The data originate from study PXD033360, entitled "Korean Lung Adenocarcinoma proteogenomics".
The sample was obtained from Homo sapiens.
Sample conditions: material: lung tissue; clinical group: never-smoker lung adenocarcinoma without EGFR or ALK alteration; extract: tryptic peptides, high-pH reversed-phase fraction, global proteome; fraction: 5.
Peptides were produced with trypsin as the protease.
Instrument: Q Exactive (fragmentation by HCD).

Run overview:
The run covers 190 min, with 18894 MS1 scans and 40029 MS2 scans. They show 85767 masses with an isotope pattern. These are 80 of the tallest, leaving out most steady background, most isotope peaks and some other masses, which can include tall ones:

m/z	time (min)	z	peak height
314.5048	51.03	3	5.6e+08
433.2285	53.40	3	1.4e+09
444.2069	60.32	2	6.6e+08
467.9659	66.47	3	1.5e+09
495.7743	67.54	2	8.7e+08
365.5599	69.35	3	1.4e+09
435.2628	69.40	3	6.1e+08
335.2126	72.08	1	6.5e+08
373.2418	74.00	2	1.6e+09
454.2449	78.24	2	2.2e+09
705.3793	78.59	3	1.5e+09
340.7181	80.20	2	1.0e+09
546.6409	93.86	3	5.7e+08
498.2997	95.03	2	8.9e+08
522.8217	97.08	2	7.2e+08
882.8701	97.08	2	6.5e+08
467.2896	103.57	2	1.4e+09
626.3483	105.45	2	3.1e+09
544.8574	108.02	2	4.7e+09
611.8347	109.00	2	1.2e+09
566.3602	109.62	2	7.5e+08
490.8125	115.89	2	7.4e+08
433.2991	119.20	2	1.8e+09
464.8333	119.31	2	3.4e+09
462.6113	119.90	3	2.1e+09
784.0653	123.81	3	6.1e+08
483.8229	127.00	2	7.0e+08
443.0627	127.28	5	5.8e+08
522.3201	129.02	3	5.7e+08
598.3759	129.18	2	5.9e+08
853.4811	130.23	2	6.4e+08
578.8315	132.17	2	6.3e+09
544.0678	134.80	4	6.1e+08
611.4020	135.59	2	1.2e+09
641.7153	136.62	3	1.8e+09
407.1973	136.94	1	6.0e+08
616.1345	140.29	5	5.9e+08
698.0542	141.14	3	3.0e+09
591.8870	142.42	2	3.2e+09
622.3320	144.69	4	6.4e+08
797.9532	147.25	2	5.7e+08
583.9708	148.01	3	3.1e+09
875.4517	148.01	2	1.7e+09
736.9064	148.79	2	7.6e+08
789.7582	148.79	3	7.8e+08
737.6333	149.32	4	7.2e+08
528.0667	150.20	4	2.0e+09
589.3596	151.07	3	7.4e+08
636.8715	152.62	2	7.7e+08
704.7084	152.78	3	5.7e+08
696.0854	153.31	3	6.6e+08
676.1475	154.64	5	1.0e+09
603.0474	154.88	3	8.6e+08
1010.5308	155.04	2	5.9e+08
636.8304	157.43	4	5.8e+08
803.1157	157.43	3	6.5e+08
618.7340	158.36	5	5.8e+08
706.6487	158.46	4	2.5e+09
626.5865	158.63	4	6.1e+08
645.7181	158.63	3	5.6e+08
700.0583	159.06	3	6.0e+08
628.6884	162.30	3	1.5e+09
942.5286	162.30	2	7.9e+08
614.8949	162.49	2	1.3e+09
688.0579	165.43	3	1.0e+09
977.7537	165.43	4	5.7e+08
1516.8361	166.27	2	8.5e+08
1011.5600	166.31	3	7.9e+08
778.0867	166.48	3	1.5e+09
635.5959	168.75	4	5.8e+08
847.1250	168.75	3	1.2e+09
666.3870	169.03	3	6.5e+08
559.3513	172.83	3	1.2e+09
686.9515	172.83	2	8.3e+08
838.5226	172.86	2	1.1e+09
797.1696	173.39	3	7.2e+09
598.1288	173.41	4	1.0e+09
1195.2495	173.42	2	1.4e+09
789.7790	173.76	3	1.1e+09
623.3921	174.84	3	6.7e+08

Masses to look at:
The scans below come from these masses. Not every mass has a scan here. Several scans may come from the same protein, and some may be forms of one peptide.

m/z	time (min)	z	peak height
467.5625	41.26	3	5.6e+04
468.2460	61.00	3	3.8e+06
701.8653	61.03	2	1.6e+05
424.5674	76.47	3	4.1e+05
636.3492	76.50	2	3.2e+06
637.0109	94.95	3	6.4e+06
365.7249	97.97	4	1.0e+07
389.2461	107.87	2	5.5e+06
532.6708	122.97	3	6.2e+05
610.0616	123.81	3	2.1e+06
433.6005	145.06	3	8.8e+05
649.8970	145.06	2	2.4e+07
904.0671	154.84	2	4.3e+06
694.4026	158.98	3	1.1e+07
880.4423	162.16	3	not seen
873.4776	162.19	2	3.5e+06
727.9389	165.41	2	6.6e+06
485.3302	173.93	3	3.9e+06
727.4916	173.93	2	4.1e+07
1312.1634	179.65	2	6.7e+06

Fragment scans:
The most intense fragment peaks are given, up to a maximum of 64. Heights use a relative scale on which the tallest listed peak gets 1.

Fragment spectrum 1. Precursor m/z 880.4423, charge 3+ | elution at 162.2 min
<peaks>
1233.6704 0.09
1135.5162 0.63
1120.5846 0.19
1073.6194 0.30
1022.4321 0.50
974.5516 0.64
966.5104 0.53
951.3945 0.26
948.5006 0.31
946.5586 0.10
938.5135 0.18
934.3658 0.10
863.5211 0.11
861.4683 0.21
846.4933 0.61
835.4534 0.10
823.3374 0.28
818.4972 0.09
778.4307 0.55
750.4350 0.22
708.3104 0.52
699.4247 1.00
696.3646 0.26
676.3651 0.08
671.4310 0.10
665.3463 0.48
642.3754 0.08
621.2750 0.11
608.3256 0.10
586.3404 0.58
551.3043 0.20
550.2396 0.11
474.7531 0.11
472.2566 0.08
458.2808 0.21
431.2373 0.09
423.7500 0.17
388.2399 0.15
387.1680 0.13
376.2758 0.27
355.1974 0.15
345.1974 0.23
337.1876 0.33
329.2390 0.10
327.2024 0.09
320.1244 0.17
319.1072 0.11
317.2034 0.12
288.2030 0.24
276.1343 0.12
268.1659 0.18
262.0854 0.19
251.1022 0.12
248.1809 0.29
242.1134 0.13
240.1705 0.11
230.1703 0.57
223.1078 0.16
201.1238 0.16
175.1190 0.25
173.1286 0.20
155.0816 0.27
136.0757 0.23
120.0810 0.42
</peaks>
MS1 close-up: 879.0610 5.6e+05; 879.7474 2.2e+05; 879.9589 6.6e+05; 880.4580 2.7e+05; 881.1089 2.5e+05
Proposed peptide: (+229.16)-VEQLFQVM(+15.99)NGILAQDSAC(+57.02)SQR
Reliability: secure
Runners-up: none close
Source protein: DNA-dependent protein kinase catalytic subunit (PRKDC, P78527)
Fragment ions:
m/z 175.1190: y1
m/z 550.2396: y4
m/z 621.2750: y5
m/z 708.3104: y6
m/z 823.3374: y7
m/z 951.3945: y8
m/z 1022.4321: y9
m/z 1135.5162: y10
m/z 329.2390: b1
m/z 458.2808: b2
m/z 586.3404: b3
m/z 699.4247: b4
m/z 846.4933: b5
m/z 974.5516: b6
m/z 1073.6194: b7
m/z 934.3658: y8-17
m/z 671.4310: a4
m/z 818.4972: a5
m/z 946.5586: a6
m/z 262.0854: M(+15.99)N internal
m/z 276.1343: FQ internal
m/z 319.1072: M(+15.99)NG internal
m/z 120.0810: imm F
m/z 230.1703: cleaved tag

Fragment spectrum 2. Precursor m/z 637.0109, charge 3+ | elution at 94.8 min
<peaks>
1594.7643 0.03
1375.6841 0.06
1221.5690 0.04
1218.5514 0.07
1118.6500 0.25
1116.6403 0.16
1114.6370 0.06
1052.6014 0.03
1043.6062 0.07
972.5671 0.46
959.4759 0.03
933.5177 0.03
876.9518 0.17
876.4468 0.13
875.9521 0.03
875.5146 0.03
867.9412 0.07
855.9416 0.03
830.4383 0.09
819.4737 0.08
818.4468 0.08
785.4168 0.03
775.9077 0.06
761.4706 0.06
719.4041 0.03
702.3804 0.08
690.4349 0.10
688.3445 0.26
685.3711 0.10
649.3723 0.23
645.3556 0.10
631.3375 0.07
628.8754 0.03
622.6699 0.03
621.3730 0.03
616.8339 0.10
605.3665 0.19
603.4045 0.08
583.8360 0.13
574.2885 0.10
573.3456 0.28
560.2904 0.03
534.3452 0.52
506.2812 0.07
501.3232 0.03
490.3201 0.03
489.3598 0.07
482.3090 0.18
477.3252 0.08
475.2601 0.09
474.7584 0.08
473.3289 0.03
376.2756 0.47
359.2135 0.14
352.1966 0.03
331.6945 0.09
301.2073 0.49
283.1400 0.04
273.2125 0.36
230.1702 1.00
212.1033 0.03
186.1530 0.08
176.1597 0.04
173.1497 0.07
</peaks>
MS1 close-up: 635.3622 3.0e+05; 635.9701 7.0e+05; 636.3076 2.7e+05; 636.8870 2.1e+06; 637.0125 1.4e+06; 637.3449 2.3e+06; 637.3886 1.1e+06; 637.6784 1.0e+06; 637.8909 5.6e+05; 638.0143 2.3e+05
Proposed peptide: (+229.16)-EFRGQENGLDGTK(+229.16)
Reliability: secure
Runners-up: none close
Source protein: Ubiquitin-associated protein 2-like (UBAP2L, Q14157)
Fragment ions:
m/z 376.2756: y1
m/z 477.3252: y2
m/z 534.3452: y3
m/z 649.3723: y4
m/z 819.4737: y6
m/z 933.5177: y7
m/z 702.3804: y11^2
m/z 775.9077: y12^2
m/z 359.2135: b1
m/z 506.2812: b2
m/z 331.6945: b3^2
m/z 719.4041: b4
m/z 574.2885: b8^2
m/z 1375.6841: b10
m/z 688.3445: b10^2
m/z 645.3556: b3-17
m/z 830.4383: b5-17
m/z 959.4759: b6-17
m/z 631.3375: precursor-17^3
m/z 230.1702: cleaved tag
Further peaks fit a co-eluting peptide: (+229.16)-APNASNLK(+229.16)/2 at m/z 636.89, with y2 489.3598, y3 603.4045, y4 690.4349, y5 761.4706, y6 875.5146, y7 972.5671

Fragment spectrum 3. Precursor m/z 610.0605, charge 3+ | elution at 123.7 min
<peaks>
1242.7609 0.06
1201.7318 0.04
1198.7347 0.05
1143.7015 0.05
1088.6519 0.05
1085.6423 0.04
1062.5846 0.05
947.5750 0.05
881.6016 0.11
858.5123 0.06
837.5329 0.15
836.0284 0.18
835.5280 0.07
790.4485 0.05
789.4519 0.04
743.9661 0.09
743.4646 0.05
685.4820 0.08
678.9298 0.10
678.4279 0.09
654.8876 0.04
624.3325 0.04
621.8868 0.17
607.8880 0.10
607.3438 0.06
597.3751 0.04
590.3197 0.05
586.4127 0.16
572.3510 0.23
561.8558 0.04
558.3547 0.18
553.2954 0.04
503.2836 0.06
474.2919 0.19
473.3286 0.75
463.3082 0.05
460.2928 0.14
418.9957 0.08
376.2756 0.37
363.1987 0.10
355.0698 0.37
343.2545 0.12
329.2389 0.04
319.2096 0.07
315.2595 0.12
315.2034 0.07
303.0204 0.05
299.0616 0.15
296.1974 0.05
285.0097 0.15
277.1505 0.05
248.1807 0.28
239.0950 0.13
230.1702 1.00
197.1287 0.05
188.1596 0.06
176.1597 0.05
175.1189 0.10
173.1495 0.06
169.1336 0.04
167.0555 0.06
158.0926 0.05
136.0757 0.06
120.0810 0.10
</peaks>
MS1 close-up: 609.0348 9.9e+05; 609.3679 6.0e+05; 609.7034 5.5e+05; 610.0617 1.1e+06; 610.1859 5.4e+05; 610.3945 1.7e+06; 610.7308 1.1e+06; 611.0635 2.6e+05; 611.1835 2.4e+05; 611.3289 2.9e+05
Proposed peptide: (+229.16)-IC(+57.02)SK(+229.16)PVVLPK(+229.16)
Reliability: secure
Runners-up: none close
Source protein: DNA-dependent protein kinase catalytic subunit (PRKDC, P78527)
Fragment ions:
m/z 376.2756: y1
m/z 473.3286: y2
m/z 586.4127: y3
m/z 685.4820: y4
m/z 881.6016: y6
m/z 743.4646: y9^2
m/z 343.2545: b1
m/z 503.2836: b2
m/z 590.3197: b3
m/z 947.5750: b4
m/z 474.2919: b4^2
m/z 1143.7015: b6
m/z 572.3510: b6^2
m/z 1242.7609: b7
m/z 621.8868: b7^2
m/z 678.4279: b8^2
m/z 315.2595: a1
m/z 296.1974: PVV internal
m/z 230.1702: cleaved tag
m/z 678.9298: b8^2 iso1

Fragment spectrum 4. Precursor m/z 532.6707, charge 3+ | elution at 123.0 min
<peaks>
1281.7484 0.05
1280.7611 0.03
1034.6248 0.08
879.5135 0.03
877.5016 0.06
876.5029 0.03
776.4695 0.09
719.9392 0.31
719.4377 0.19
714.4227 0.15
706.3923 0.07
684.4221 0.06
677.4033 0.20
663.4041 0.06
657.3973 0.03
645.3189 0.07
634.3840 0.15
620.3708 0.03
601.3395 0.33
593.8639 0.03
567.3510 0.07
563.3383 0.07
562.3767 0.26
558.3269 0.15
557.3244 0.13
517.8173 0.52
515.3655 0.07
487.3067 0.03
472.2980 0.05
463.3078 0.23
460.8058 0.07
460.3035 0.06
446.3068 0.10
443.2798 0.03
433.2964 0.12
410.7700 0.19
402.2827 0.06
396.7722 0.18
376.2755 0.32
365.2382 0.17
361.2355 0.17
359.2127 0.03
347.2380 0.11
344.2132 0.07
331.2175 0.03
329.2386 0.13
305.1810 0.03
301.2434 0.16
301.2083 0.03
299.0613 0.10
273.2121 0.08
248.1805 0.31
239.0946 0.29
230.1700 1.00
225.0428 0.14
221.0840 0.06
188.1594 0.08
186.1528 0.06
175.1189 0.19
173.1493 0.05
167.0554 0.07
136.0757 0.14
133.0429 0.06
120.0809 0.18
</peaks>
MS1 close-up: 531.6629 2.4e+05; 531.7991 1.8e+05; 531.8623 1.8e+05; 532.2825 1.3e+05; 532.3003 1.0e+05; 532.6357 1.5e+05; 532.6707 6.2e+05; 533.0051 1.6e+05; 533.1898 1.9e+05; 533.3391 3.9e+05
Proposed peptide: (+229.16)-VFSK(+229.16)NVSK(+229.16)
Reliability: probable
Runners-up: none close
Source protein: PWWP domain-containing protein 2A (PWWP2A, Q96N64)
Fragment ions:
m/z 376.2755: y1
m/z 463.3078: y2
m/z 562.3767: y3
m/z 634.3840: y7^2
m/z 329.2386: b1
m/z 563.3383: b3
m/z 460.8058: b4^2
m/z 1034.6248: b5
m/z 517.8173: b5^2
m/z 567.3510: b6^2
m/z 301.2434: a1
m/z 120.0809: imm F
m/z 230.1700: cleaved tag

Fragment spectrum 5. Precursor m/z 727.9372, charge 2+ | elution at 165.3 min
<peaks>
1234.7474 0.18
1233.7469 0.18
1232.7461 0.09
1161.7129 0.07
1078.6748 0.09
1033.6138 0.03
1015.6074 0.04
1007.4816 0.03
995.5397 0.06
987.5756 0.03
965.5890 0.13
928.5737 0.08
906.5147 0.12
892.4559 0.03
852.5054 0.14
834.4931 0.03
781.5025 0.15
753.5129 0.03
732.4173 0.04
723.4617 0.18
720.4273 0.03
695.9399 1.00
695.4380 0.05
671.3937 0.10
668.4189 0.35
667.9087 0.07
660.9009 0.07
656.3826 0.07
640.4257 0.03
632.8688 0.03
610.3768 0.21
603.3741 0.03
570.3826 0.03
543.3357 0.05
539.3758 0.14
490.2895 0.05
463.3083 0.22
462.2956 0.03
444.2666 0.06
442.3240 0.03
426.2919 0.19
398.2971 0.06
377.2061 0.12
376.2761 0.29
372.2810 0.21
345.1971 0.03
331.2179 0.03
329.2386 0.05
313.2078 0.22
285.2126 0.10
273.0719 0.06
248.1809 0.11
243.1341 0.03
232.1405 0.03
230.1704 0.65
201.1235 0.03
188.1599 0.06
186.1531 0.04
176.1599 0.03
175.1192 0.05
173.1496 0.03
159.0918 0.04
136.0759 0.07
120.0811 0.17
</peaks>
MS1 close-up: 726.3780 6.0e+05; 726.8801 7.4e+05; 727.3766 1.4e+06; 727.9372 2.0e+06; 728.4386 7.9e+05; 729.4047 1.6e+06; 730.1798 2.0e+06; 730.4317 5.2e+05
Proposed peptide: (+229.16)-M(+15.99)ILELFSK(+229.16)
Reliability: secure
Runners-up: none close
Source protein: Glutathione S-transferase omega-1 (GSTO1, P78417)
Fragment ions:
m/z 376.2761: y1
m/z 463.3083: y2
m/z 610.3768: y3
m/z 723.4617: y4
m/z 852.5054: y5
m/z 965.5890: y6
m/z 1078.6748: y7
m/z 377.2061: b1
m/z 490.2895: b2
m/z 603.3741: b3
m/z 732.4173: b4
m/z 834.4931: y5-18
m/z 426.2919: b2-64
m/z 539.3758: b3-64
m/z 668.4189: b4-64
m/z 781.5025: b5-64
m/z 928.5737: b6-64
m/z 1015.6074: b7-64
m/z 462.2956: a2
m/z 695.9399: precursor-64^2
m/z 120.0811: imm F
m/z 230.1704: cleaved tag

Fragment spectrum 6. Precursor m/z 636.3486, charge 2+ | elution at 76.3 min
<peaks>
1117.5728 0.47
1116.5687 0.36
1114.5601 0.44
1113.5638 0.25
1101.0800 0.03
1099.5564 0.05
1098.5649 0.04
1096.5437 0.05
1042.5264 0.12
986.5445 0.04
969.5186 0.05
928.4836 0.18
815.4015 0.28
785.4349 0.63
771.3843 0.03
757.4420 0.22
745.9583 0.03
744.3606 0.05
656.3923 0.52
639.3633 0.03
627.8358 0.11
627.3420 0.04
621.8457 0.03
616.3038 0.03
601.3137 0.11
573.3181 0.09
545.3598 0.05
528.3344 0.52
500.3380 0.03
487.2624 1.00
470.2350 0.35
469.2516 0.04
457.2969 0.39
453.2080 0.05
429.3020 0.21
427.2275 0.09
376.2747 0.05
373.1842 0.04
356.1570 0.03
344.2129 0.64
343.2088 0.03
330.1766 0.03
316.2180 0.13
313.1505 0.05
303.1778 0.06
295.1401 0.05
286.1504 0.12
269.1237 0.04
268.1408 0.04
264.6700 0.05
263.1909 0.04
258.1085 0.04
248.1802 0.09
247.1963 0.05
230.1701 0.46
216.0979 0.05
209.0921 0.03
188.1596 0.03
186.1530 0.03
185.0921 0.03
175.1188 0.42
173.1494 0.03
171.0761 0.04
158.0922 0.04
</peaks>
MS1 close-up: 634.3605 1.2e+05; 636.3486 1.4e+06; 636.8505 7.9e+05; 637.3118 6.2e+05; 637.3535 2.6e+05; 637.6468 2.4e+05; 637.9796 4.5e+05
Proposed peptide: (+229.16)-NLAQEPSQR
Reliability: secure
Runners-up: none close
Source protein: Lethal(2) giant larvae protein homolog 1 (LLGL1, Q15334)
Fragment ions:
m/z 175.1188: y1
m/z 303.1778: y2
m/z 487.2624: y4
m/z 616.3038: y5
m/z 744.3606: y6
m/z 815.4015: y7
m/z 928.4836: y8
m/z 344.2129: b1
m/z 457.2969: b2
m/z 528.3344: b3
m/z 656.3923: b4
m/z 785.4349: b5
m/z 969.5186: b7
m/z 158.0922: y1-17
m/z 286.1504: y2-17
m/z 373.1842: y3-17
m/z 469.2516: y4-18
m/z 470.2350: y4-17
m/z 639.3633: b4-17
m/z 316.2180: a1
m/z 429.3020: a2
m/z 500.3380: a3
m/z 757.4420: a5
m/z 627.3420: precursor-18^2
m/z 627.8358: precursor-17^2
m/z 185.0921: PS internal
m/z 216.0979: SQ internal
m/z 258.1085: QE internal
m/z 295.1401: PSQ-18 internal
m/z 313.1505: PSQ internal
m/z 230.1701: cleaved tag

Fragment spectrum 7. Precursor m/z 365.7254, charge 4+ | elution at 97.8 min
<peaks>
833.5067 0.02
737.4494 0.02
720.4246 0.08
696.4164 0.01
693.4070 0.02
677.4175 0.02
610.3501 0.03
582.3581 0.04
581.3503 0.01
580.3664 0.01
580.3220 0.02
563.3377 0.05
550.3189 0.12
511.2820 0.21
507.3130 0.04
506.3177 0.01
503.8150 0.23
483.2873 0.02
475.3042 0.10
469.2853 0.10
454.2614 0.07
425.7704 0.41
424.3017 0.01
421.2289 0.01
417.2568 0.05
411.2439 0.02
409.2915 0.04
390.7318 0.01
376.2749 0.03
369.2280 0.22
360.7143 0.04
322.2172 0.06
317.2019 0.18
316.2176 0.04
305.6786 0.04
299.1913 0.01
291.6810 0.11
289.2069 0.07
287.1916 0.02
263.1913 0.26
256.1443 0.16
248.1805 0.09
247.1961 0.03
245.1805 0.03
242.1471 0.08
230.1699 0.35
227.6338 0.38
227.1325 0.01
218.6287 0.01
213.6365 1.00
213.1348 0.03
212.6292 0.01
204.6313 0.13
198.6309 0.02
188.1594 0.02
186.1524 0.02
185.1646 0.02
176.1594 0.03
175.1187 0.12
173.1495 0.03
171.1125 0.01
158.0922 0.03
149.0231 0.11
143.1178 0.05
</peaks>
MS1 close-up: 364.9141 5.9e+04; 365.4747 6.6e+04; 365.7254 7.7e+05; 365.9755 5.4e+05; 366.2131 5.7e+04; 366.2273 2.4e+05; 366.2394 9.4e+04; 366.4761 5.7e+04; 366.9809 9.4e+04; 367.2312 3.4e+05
Proposed peptide: (+229.16)-SHGK(+229.16)DTK(+229.16)
Reliability: favoured
Runners-up: none close
Source protein: Putative solute carrier organic anion transporter family member 1B7 (SLCO1B7, G3V0H7) (or a close relative), if the peptide is right
Fragment ions:
m/z 376.2749: y1
m/z 475.3042: y4^2
m/z 503.8150: y5^2
m/z 317.2019: b1
m/z 454.2614: b2
m/z 227.6338: b2^2
m/z 511.2820: b3
m/z 256.1443: b3^2
m/z 563.3377: y6-18^2
m/z 218.6287: b2-18^2
m/z 425.7704: b4-18^2
m/z 289.2069: a1
m/z 483.2873: a3
m/z 230.1699: cleaved tag

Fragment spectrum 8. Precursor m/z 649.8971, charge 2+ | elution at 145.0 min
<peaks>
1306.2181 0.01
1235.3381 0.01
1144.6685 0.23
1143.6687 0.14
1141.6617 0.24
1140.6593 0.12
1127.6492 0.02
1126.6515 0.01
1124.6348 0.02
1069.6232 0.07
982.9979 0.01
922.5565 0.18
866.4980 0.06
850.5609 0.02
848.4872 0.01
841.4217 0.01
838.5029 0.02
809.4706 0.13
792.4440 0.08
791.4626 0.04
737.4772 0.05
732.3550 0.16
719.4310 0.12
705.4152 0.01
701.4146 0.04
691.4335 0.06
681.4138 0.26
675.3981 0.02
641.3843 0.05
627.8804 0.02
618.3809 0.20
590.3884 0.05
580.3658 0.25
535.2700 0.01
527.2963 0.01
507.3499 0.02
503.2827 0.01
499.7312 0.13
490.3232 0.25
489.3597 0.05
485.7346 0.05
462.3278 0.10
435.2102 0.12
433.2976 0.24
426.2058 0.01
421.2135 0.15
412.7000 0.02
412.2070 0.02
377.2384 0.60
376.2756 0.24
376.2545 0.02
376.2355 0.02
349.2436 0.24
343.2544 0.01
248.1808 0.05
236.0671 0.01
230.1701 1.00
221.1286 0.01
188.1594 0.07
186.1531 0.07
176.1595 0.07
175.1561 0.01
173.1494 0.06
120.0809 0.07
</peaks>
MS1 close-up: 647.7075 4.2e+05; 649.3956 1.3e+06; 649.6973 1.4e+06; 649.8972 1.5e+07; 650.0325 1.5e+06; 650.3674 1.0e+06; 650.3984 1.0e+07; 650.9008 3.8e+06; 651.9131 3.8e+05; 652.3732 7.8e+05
Proposed peptide: (+229.16)-FIQTFGK(+229.16)
Reliability: secure
Runners-up: none close
Source protein: DNA-dependent protein kinase catalytic subunit (PRKDC, P78527)
Fragment ions:
m/z 376.2756: y1
m/z 433.2976: y2
m/z 580.3658: y3
m/z 681.4138: y4
m/z 809.4706: y5
m/z 922.5565: y6
m/z 377.2384: b1
m/z 490.3232: b2
m/z 618.3809: b3
m/z 719.4310: b4
m/z 866.4980: b5
m/z 791.4626: y5-18
m/z 792.4440: y5-17
m/z 701.4146: b4-18
m/z 848.4872: b5-18
m/z 349.2436: a1
m/z 462.3278: a2
m/z 590.3884: a3
m/z 691.4335: a4
m/z 838.5029: a5
m/z 641.3843: precursor-17^2
m/z 120.0809: imm F
m/z 230.1701: cleaved tag

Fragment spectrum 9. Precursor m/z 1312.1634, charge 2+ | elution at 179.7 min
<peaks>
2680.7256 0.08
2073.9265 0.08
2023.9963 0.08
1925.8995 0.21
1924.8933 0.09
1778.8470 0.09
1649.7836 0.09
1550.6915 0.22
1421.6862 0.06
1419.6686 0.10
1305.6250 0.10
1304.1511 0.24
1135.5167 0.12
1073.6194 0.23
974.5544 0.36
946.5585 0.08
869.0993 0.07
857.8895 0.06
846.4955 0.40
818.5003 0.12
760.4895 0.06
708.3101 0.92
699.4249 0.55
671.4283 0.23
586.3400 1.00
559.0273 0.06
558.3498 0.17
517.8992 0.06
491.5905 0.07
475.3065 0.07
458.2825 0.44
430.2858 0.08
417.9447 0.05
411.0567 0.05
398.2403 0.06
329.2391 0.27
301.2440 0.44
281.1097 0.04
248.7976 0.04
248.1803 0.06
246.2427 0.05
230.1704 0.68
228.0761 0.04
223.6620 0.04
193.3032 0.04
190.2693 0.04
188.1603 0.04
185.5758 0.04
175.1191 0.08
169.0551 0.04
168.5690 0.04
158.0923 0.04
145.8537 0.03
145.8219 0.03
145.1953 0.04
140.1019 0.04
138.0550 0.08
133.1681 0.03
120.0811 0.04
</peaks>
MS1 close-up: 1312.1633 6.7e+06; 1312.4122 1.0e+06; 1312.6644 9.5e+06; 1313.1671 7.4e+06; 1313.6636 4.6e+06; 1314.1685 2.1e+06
Compared with scan 1, the neutral mass is about 15.99 Da lighter. Recurring here: that scan's b3, b4, b5, b6, b7, y1, y6 and y10.
Proposed peptide: (+229.16)-VEQLFQVMNGILAQDSAC(+57.02)SQR
Reliability: secure
Runners-up: none close
Source protein: DNA-dependent protein kinase catalytic subunit (PRKDC, P78527)
Fragment ions:
m/z 175.1191: y1
m/z 708.3101: y6
m/z 1135.5167: y10
m/z 1305.6250: y12
m/z 1419.6686: y13
m/z 1649.7836: y15
m/z 1924.8933: y17
m/z 329.2391: b1
m/z 458.2825: b2
m/z 586.3400: b3
m/z 699.4249: b4
m/z 846.4955: b5
m/z 974.5544: b6
m/z 1073.6194: b7
m/z 158.0923: y1-17
m/z 301.2440: a1
m/z 430.2858: a2
m/z 558.3498: a3
m/z 671.4283: a4
m/z 818.5003: a5
m/z 946.5585: a6
m/z 398.2403: NGIL internal
m/z 120.0811: imm F
m/z 230.1704: cleaved tag

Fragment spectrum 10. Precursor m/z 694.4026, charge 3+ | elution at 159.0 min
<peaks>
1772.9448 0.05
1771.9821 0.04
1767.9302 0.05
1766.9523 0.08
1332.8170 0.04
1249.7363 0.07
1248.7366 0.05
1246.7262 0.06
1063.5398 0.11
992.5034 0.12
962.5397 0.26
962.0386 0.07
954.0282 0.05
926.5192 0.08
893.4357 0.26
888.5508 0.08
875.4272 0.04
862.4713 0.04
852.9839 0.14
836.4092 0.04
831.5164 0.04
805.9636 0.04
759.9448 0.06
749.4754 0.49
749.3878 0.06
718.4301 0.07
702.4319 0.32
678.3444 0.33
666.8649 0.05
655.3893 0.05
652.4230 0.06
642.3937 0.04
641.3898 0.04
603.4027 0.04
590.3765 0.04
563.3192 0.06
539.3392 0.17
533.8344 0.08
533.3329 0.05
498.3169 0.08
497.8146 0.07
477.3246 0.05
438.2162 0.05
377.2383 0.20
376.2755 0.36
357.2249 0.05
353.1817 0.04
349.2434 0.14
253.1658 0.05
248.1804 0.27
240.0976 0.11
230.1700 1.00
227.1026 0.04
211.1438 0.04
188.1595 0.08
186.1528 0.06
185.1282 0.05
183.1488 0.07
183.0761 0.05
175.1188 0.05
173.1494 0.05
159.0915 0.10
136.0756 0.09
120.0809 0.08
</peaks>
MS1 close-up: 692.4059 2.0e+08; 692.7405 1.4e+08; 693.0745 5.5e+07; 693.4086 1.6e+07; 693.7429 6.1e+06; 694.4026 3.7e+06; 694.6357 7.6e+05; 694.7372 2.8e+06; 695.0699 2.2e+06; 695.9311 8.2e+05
Proposed peptide: (+229.16)-FWDASGVALRPLYK(+229.16)
Reliability: secure
Runners-up: none close
Source protein: Lethal(2) giant larvae protein homolog 1 (LLGL1, Q15334)
Fragment ions:
m/z 376.2755: y1
m/z 539.3392: y2
m/z 652.4230: y3
m/z 749.4754: y4
m/z 1332.8170: y10
m/z 702.4319: y11^2
m/z 759.9448: y12^2
m/z 852.9839: y13^2
m/z 377.2383: b1
m/z 563.3192: b2
m/z 678.3444: b3
m/z 749.3878: b4
m/z 836.4092: b5
m/z 893.4357: b6
m/z 992.5034: b7
m/z 1063.5398: b8
m/z 666.8649: b10^2
m/z 888.5508: y5-17
m/z 875.4272: b6-18
m/z 349.2434: a1
m/z 183.1488: PL-28 internal
m/z 185.1282: AL internal
m/z 211.1438: PL internal
m/z 120.0809: imm F
m/z 136.0756: imm Y
m/z 159.0915: imm W
m/z 230.1700: cleaved tag

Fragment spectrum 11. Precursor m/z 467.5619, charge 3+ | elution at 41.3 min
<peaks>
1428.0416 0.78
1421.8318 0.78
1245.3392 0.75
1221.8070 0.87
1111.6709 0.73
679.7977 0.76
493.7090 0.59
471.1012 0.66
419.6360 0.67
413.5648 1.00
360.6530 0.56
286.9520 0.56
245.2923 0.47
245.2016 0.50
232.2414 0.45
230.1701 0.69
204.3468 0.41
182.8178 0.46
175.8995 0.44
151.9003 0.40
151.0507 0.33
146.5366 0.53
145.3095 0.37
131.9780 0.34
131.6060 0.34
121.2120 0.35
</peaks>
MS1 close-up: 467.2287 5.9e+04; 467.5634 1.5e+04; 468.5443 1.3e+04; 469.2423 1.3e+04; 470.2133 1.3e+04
Proposed peptide: unknown

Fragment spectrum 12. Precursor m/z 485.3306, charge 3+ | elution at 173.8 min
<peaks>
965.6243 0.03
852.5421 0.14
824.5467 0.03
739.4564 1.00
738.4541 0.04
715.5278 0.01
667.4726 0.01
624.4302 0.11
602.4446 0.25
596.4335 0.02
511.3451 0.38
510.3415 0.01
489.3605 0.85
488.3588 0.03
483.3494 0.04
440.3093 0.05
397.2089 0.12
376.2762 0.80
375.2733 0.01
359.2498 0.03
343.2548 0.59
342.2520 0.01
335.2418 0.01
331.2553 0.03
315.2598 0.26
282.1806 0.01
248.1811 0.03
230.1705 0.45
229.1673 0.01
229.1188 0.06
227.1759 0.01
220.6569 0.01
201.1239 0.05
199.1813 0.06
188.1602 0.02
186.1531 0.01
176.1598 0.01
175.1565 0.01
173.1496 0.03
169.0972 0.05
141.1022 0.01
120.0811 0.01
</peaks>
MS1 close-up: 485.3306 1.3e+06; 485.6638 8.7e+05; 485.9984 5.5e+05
Proposed peptide: (+229.16)-IPALDLLIK(+229.16)
Reliability: secure
Runners-up: none close
Source protein: DNA-dependent protein kinase catalytic subunit (PRKDC, P78527)
Fragment ions:
m/z 376.2762: y1
m/z 489.3605: y2
m/z 602.4446: y3
m/z 715.5278: y4
m/z 343.2548: b1
m/z 440.3093: b2
m/z 511.3451: b3
m/z 624.4302: b4
m/z 739.4564: b5
m/z 852.5421: b6
m/z 965.6243: b7
m/z 359.2498: y1-17
m/z 315.2598: a1
m/z 483.3494: a3
m/z 596.4335: a4
m/z 824.5467: a6
m/z 141.1022: PA-28 internal
m/z 169.0972: PA internal
m/z 199.1813: LL-28 internal
m/z 201.1239: LD-28 internal
m/z 227.1759: LL internal
m/z 229.1188: LD internal
m/z 282.1806: PAL internal
m/z 397.2089: PALD internal
m/z 230.1705: cleaved tag

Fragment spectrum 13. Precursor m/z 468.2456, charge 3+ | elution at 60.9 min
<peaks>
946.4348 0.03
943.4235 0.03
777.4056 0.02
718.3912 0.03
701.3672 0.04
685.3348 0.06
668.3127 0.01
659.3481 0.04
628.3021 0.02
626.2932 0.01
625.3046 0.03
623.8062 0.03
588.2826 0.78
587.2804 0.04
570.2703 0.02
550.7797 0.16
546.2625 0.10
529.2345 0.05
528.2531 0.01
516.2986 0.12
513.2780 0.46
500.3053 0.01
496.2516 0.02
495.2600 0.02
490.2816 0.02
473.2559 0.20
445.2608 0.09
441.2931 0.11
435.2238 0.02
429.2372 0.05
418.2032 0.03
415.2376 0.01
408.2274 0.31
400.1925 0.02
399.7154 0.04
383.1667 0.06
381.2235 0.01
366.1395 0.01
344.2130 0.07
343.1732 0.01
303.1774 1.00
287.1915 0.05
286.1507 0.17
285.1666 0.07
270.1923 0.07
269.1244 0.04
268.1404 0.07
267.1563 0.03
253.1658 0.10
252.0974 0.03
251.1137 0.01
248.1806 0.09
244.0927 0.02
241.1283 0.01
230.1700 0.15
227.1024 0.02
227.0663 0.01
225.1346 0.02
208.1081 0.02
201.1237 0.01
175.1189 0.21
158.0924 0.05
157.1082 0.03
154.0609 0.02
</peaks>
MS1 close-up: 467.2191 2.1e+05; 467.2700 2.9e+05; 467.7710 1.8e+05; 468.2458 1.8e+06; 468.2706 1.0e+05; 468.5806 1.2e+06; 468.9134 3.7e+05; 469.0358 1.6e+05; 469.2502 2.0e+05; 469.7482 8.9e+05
Proposed peptide: (+229.16)-GGEDLRQDQR
Reliability: secure
Runners-up: none close
Source protein: DNA-dependent protein kinase catalytic subunit (PRKDC, P78527)
Fragment ions:
m/z 175.1189: y1
m/z 303.1774: y2
m/z 418.2032: y3
m/z 546.2625: y4
m/z 408.2274: y6^2
m/z 287.1915: b1
m/z 344.2130: b2
m/z 473.2559: b3
m/z 588.2826: b4
m/z 701.3672: b5
m/z 429.2372: b6^2
m/z 550.7797: b8^2
m/z 157.1082: y1-18
m/z 158.0924: y1-17
m/z 285.1666: y2-18
m/z 286.1507: y2-17
m/z 400.1925: y3-18
m/z 528.2531: y4-18
m/z 529.2345: y4-17
m/z 685.3348: y5-17
m/z 343.1732: y5-17^2
m/z 399.7154: y6-17^2
m/z 570.2703: b4-18
m/z 445.2608: a3
m/z 244.0927: QD internal
m/z 270.1923: LR internal
m/z 513.2780: DLRQ internal
m/z 230.1700: cleaved tag

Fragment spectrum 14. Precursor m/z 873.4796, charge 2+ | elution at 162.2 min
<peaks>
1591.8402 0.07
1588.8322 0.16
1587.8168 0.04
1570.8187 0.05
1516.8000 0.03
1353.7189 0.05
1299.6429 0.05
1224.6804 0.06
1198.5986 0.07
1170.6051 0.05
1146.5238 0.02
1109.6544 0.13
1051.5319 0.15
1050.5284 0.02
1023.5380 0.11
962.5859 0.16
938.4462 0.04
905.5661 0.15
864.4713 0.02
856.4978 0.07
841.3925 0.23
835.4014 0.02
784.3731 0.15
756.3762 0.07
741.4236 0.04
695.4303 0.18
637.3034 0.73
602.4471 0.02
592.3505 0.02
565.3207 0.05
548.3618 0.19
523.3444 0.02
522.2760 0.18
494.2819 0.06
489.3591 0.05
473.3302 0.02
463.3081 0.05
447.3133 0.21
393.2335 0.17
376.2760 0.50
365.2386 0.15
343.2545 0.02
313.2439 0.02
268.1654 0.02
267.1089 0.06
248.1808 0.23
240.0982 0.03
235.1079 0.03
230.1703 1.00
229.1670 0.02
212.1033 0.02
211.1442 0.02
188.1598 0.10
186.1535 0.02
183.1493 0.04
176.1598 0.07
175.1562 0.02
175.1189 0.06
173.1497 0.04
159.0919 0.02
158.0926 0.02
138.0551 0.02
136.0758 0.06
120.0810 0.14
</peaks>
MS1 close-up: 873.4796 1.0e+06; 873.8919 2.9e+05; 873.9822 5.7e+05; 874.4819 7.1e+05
Proposed peptide: (+229.16)-YEDFGPLFTAK(+229.16)
Reliability: secure
Runners-up: none close
Source protein: Plasma alpha-L-fucosidase (FUCA2, Q9BTY2)
Fragment ions:
m/z 376.2760: y1
m/z 447.3133: y2
m/z 548.3618: y3
m/z 695.4303: y4
m/z 905.5661: y6
m/z 962.5859: y7
m/z 1109.6544: y8
m/z 1224.6804: y9
m/z 1353.7189: y10
m/z 393.2335: b1
m/z 522.2760: b2
m/z 637.3034: b3
m/z 784.3731: b4
m/z 841.3925: b5
m/z 938.4462: b6
m/z 1051.5319: b7
m/z 1198.5986: b8
m/z 1299.6429: b9
m/z 365.2386: a1
m/z 494.2819: a2
m/z 756.3762: a4
m/z 1023.5380: a7
m/z 1170.6051: a8
m/z 864.4713: precursor-18^2
m/z 183.1493: PL-28 internal
m/z 211.1442: PL internal
m/z 268.1654: GPL internal
m/z 120.0810: imm F
m/z 136.0758: imm Y
m/z 230.1703: cleaved tag

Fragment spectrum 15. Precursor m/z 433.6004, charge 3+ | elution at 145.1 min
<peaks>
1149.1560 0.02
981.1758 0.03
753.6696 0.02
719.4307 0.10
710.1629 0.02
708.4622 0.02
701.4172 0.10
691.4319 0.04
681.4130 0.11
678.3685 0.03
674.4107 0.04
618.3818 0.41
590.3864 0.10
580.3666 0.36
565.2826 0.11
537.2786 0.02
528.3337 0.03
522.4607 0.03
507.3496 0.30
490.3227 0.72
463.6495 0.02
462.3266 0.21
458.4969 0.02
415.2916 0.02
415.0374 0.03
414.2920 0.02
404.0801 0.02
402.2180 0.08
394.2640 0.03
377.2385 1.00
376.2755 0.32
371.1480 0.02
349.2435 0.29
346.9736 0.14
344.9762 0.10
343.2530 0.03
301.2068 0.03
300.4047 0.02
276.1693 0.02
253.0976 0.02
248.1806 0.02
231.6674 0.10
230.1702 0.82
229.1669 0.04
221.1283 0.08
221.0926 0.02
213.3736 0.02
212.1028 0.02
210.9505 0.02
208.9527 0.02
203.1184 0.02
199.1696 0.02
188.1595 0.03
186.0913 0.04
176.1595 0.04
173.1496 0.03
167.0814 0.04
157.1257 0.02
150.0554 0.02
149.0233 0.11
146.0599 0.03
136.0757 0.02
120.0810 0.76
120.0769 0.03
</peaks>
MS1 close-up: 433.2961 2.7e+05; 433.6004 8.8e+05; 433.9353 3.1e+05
The same neutral mass as scan 8, at another charge and at about the same time. Recurring here: that scan's b1, b2, b3, b4, y1, y3 and y4.
Proposed peptide: (+229.16)-FIQTFGK(+229.16)
Reliability: probable
Runners-up: none close
Source protein: DNA-dependent protein kinase catalytic subunit (PRKDC, P78527)
Fragment ions:
m/z 376.2755: y1
m/z 580.3666: y3
m/z 681.4130: y4
m/z 377.2385: b1
m/z 490.3227: b2
m/z 618.3818: b3
m/z 719.4307: b4
m/z 701.4172: b4-18
m/z 349.2435: a1
m/z 462.3266: a2
m/z 590.3864: a3
m/z 691.4319: a4
m/z 120.0810: imm F
m/z 230.1702: cleaved tag

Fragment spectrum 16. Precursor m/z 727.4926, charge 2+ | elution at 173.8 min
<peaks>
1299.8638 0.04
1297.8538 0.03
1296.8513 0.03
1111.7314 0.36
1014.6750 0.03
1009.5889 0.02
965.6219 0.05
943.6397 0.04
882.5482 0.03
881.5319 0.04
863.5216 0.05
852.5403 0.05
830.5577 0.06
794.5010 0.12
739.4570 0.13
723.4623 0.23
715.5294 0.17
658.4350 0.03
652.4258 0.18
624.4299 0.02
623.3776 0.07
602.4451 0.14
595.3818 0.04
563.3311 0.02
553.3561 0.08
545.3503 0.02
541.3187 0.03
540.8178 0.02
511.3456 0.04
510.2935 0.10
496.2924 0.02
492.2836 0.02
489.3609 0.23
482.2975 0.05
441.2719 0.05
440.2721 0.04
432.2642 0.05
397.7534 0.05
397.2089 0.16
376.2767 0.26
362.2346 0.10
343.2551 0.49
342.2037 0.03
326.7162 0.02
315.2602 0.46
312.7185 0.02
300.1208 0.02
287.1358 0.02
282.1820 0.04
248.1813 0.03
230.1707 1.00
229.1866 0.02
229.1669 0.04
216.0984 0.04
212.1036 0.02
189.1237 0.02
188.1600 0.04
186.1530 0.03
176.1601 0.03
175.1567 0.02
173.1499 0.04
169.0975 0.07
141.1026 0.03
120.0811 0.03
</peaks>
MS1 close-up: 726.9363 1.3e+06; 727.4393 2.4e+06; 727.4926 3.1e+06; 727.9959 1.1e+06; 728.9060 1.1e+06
Same neutral mass as scan 12, at another charge and at about the same time. The peaks in common include scan 12's b4, b5, b6, b7, y1, y2, y3 and y4.
Proposed peptide: (+229.16)-IPALDLLIK(+229.16)
Reliability: secure
Runners-up: none close
Source protein: DNA-dependent protein kinase catalytic subunit (PRKDC, P78527)
Fragment ions:
m/z 376.2767: y1
m/z 489.3609: y2
m/z 602.4451: y3
m/z 715.5294: y4
m/z 830.5577: y5
m/z 943.6397: y6
m/z 1014.6750: y7
m/z 1111.7314: y8
m/z 343.2551: b1
m/z 511.3456: b3
m/z 624.4299: b4
m/z 739.4570: b5
m/z 852.5403: b6
m/z 965.6219: b7
m/z 315.2602: a1
m/z 141.1026: PA-28 internal
m/z 169.0975: PA internal
m/z 282.1820: PAL internal
m/z 342.2037: LDL internal
m/z 397.2089: PALD internal
m/z 510.2935: PALDL internal
m/z 623.3776: PALDLL internal
m/z 230.1707: cleaved tag

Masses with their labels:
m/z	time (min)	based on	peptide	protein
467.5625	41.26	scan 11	unassigned	-
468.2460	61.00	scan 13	(+229.16)-GGEDLRQDQR	PRKDC
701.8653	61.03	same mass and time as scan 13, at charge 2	(+229.16)-GGEDLRQDQR	PRKDC
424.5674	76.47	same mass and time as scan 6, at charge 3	(+229.16)-NLAQEPSQR	LLGL1
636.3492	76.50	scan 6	(+229.16)-NLAQEPSQR	LLGL1
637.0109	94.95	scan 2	(+229.16)-EFRGQENGLDGTK(+229.16)	UBAP2L
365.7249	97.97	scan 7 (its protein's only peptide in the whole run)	(+229.16)-SHGK(+229.16)DTK(+229.16) (uncertain)	SLCO1B7 (or a close relative), if the peptide is right (rests on one peptide)
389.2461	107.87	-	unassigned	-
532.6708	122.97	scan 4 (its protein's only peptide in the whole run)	(+229.16)-VFSK(+229.16)NVSK(+229.16)	PWWP2A (rests on one peptide)
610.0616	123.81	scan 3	(+229.16)-IC(+57.02)SK(+229.16)PVVLPK(+229.16)	PRKDC
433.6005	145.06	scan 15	(+229.16)-FIQTFGK(+229.16)	PRKDC
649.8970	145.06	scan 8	(+229.16)-FIQTFGK(+229.16)	PRKDC
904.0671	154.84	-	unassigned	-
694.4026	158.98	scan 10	(+229.16)-FWDASGVALRPLYK(+229.16)	LLGL1
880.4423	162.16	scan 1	(+229.16)-VEQLFQVM(+15.99)NGILAQDSAC(+57.02)SQR	PRKDC
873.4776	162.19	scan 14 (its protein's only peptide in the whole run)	(+229.16)-YEDFGPLFTAK(+229.16)	FUCA2 (rests on one peptide)
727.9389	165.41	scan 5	(+229.16)-M(+15.99)ILELFSK(+229.16)	GSTO1
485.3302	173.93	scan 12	(+229.16)-IPALDLLIK(+229.16)	PRKDC
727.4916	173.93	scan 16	(+229.16)-IPALDLLIK(+229.16)	PRKDC
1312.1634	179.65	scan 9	(+229.16)-VEQLFQVMNGILAQDSAC(+57.02)SQR	PRKDC

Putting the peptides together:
- Scans 1, 3, 8, 9, 12, 13, 15 and 16: 5 peptides of DNA-dependent protein kinase catalytic subunit (PRKDC, P78527). These scans cover residues 125-133, 490-499, 3632-3638 and 3754-3784 of its 4128 residues.
- Scans 6 and 10: 2 peptides of Lethal(2) giant larvae protein homolog 1 (LLGL1, Q15334). These scans cover residues 437-445 and 459-472 of its 1064 residues.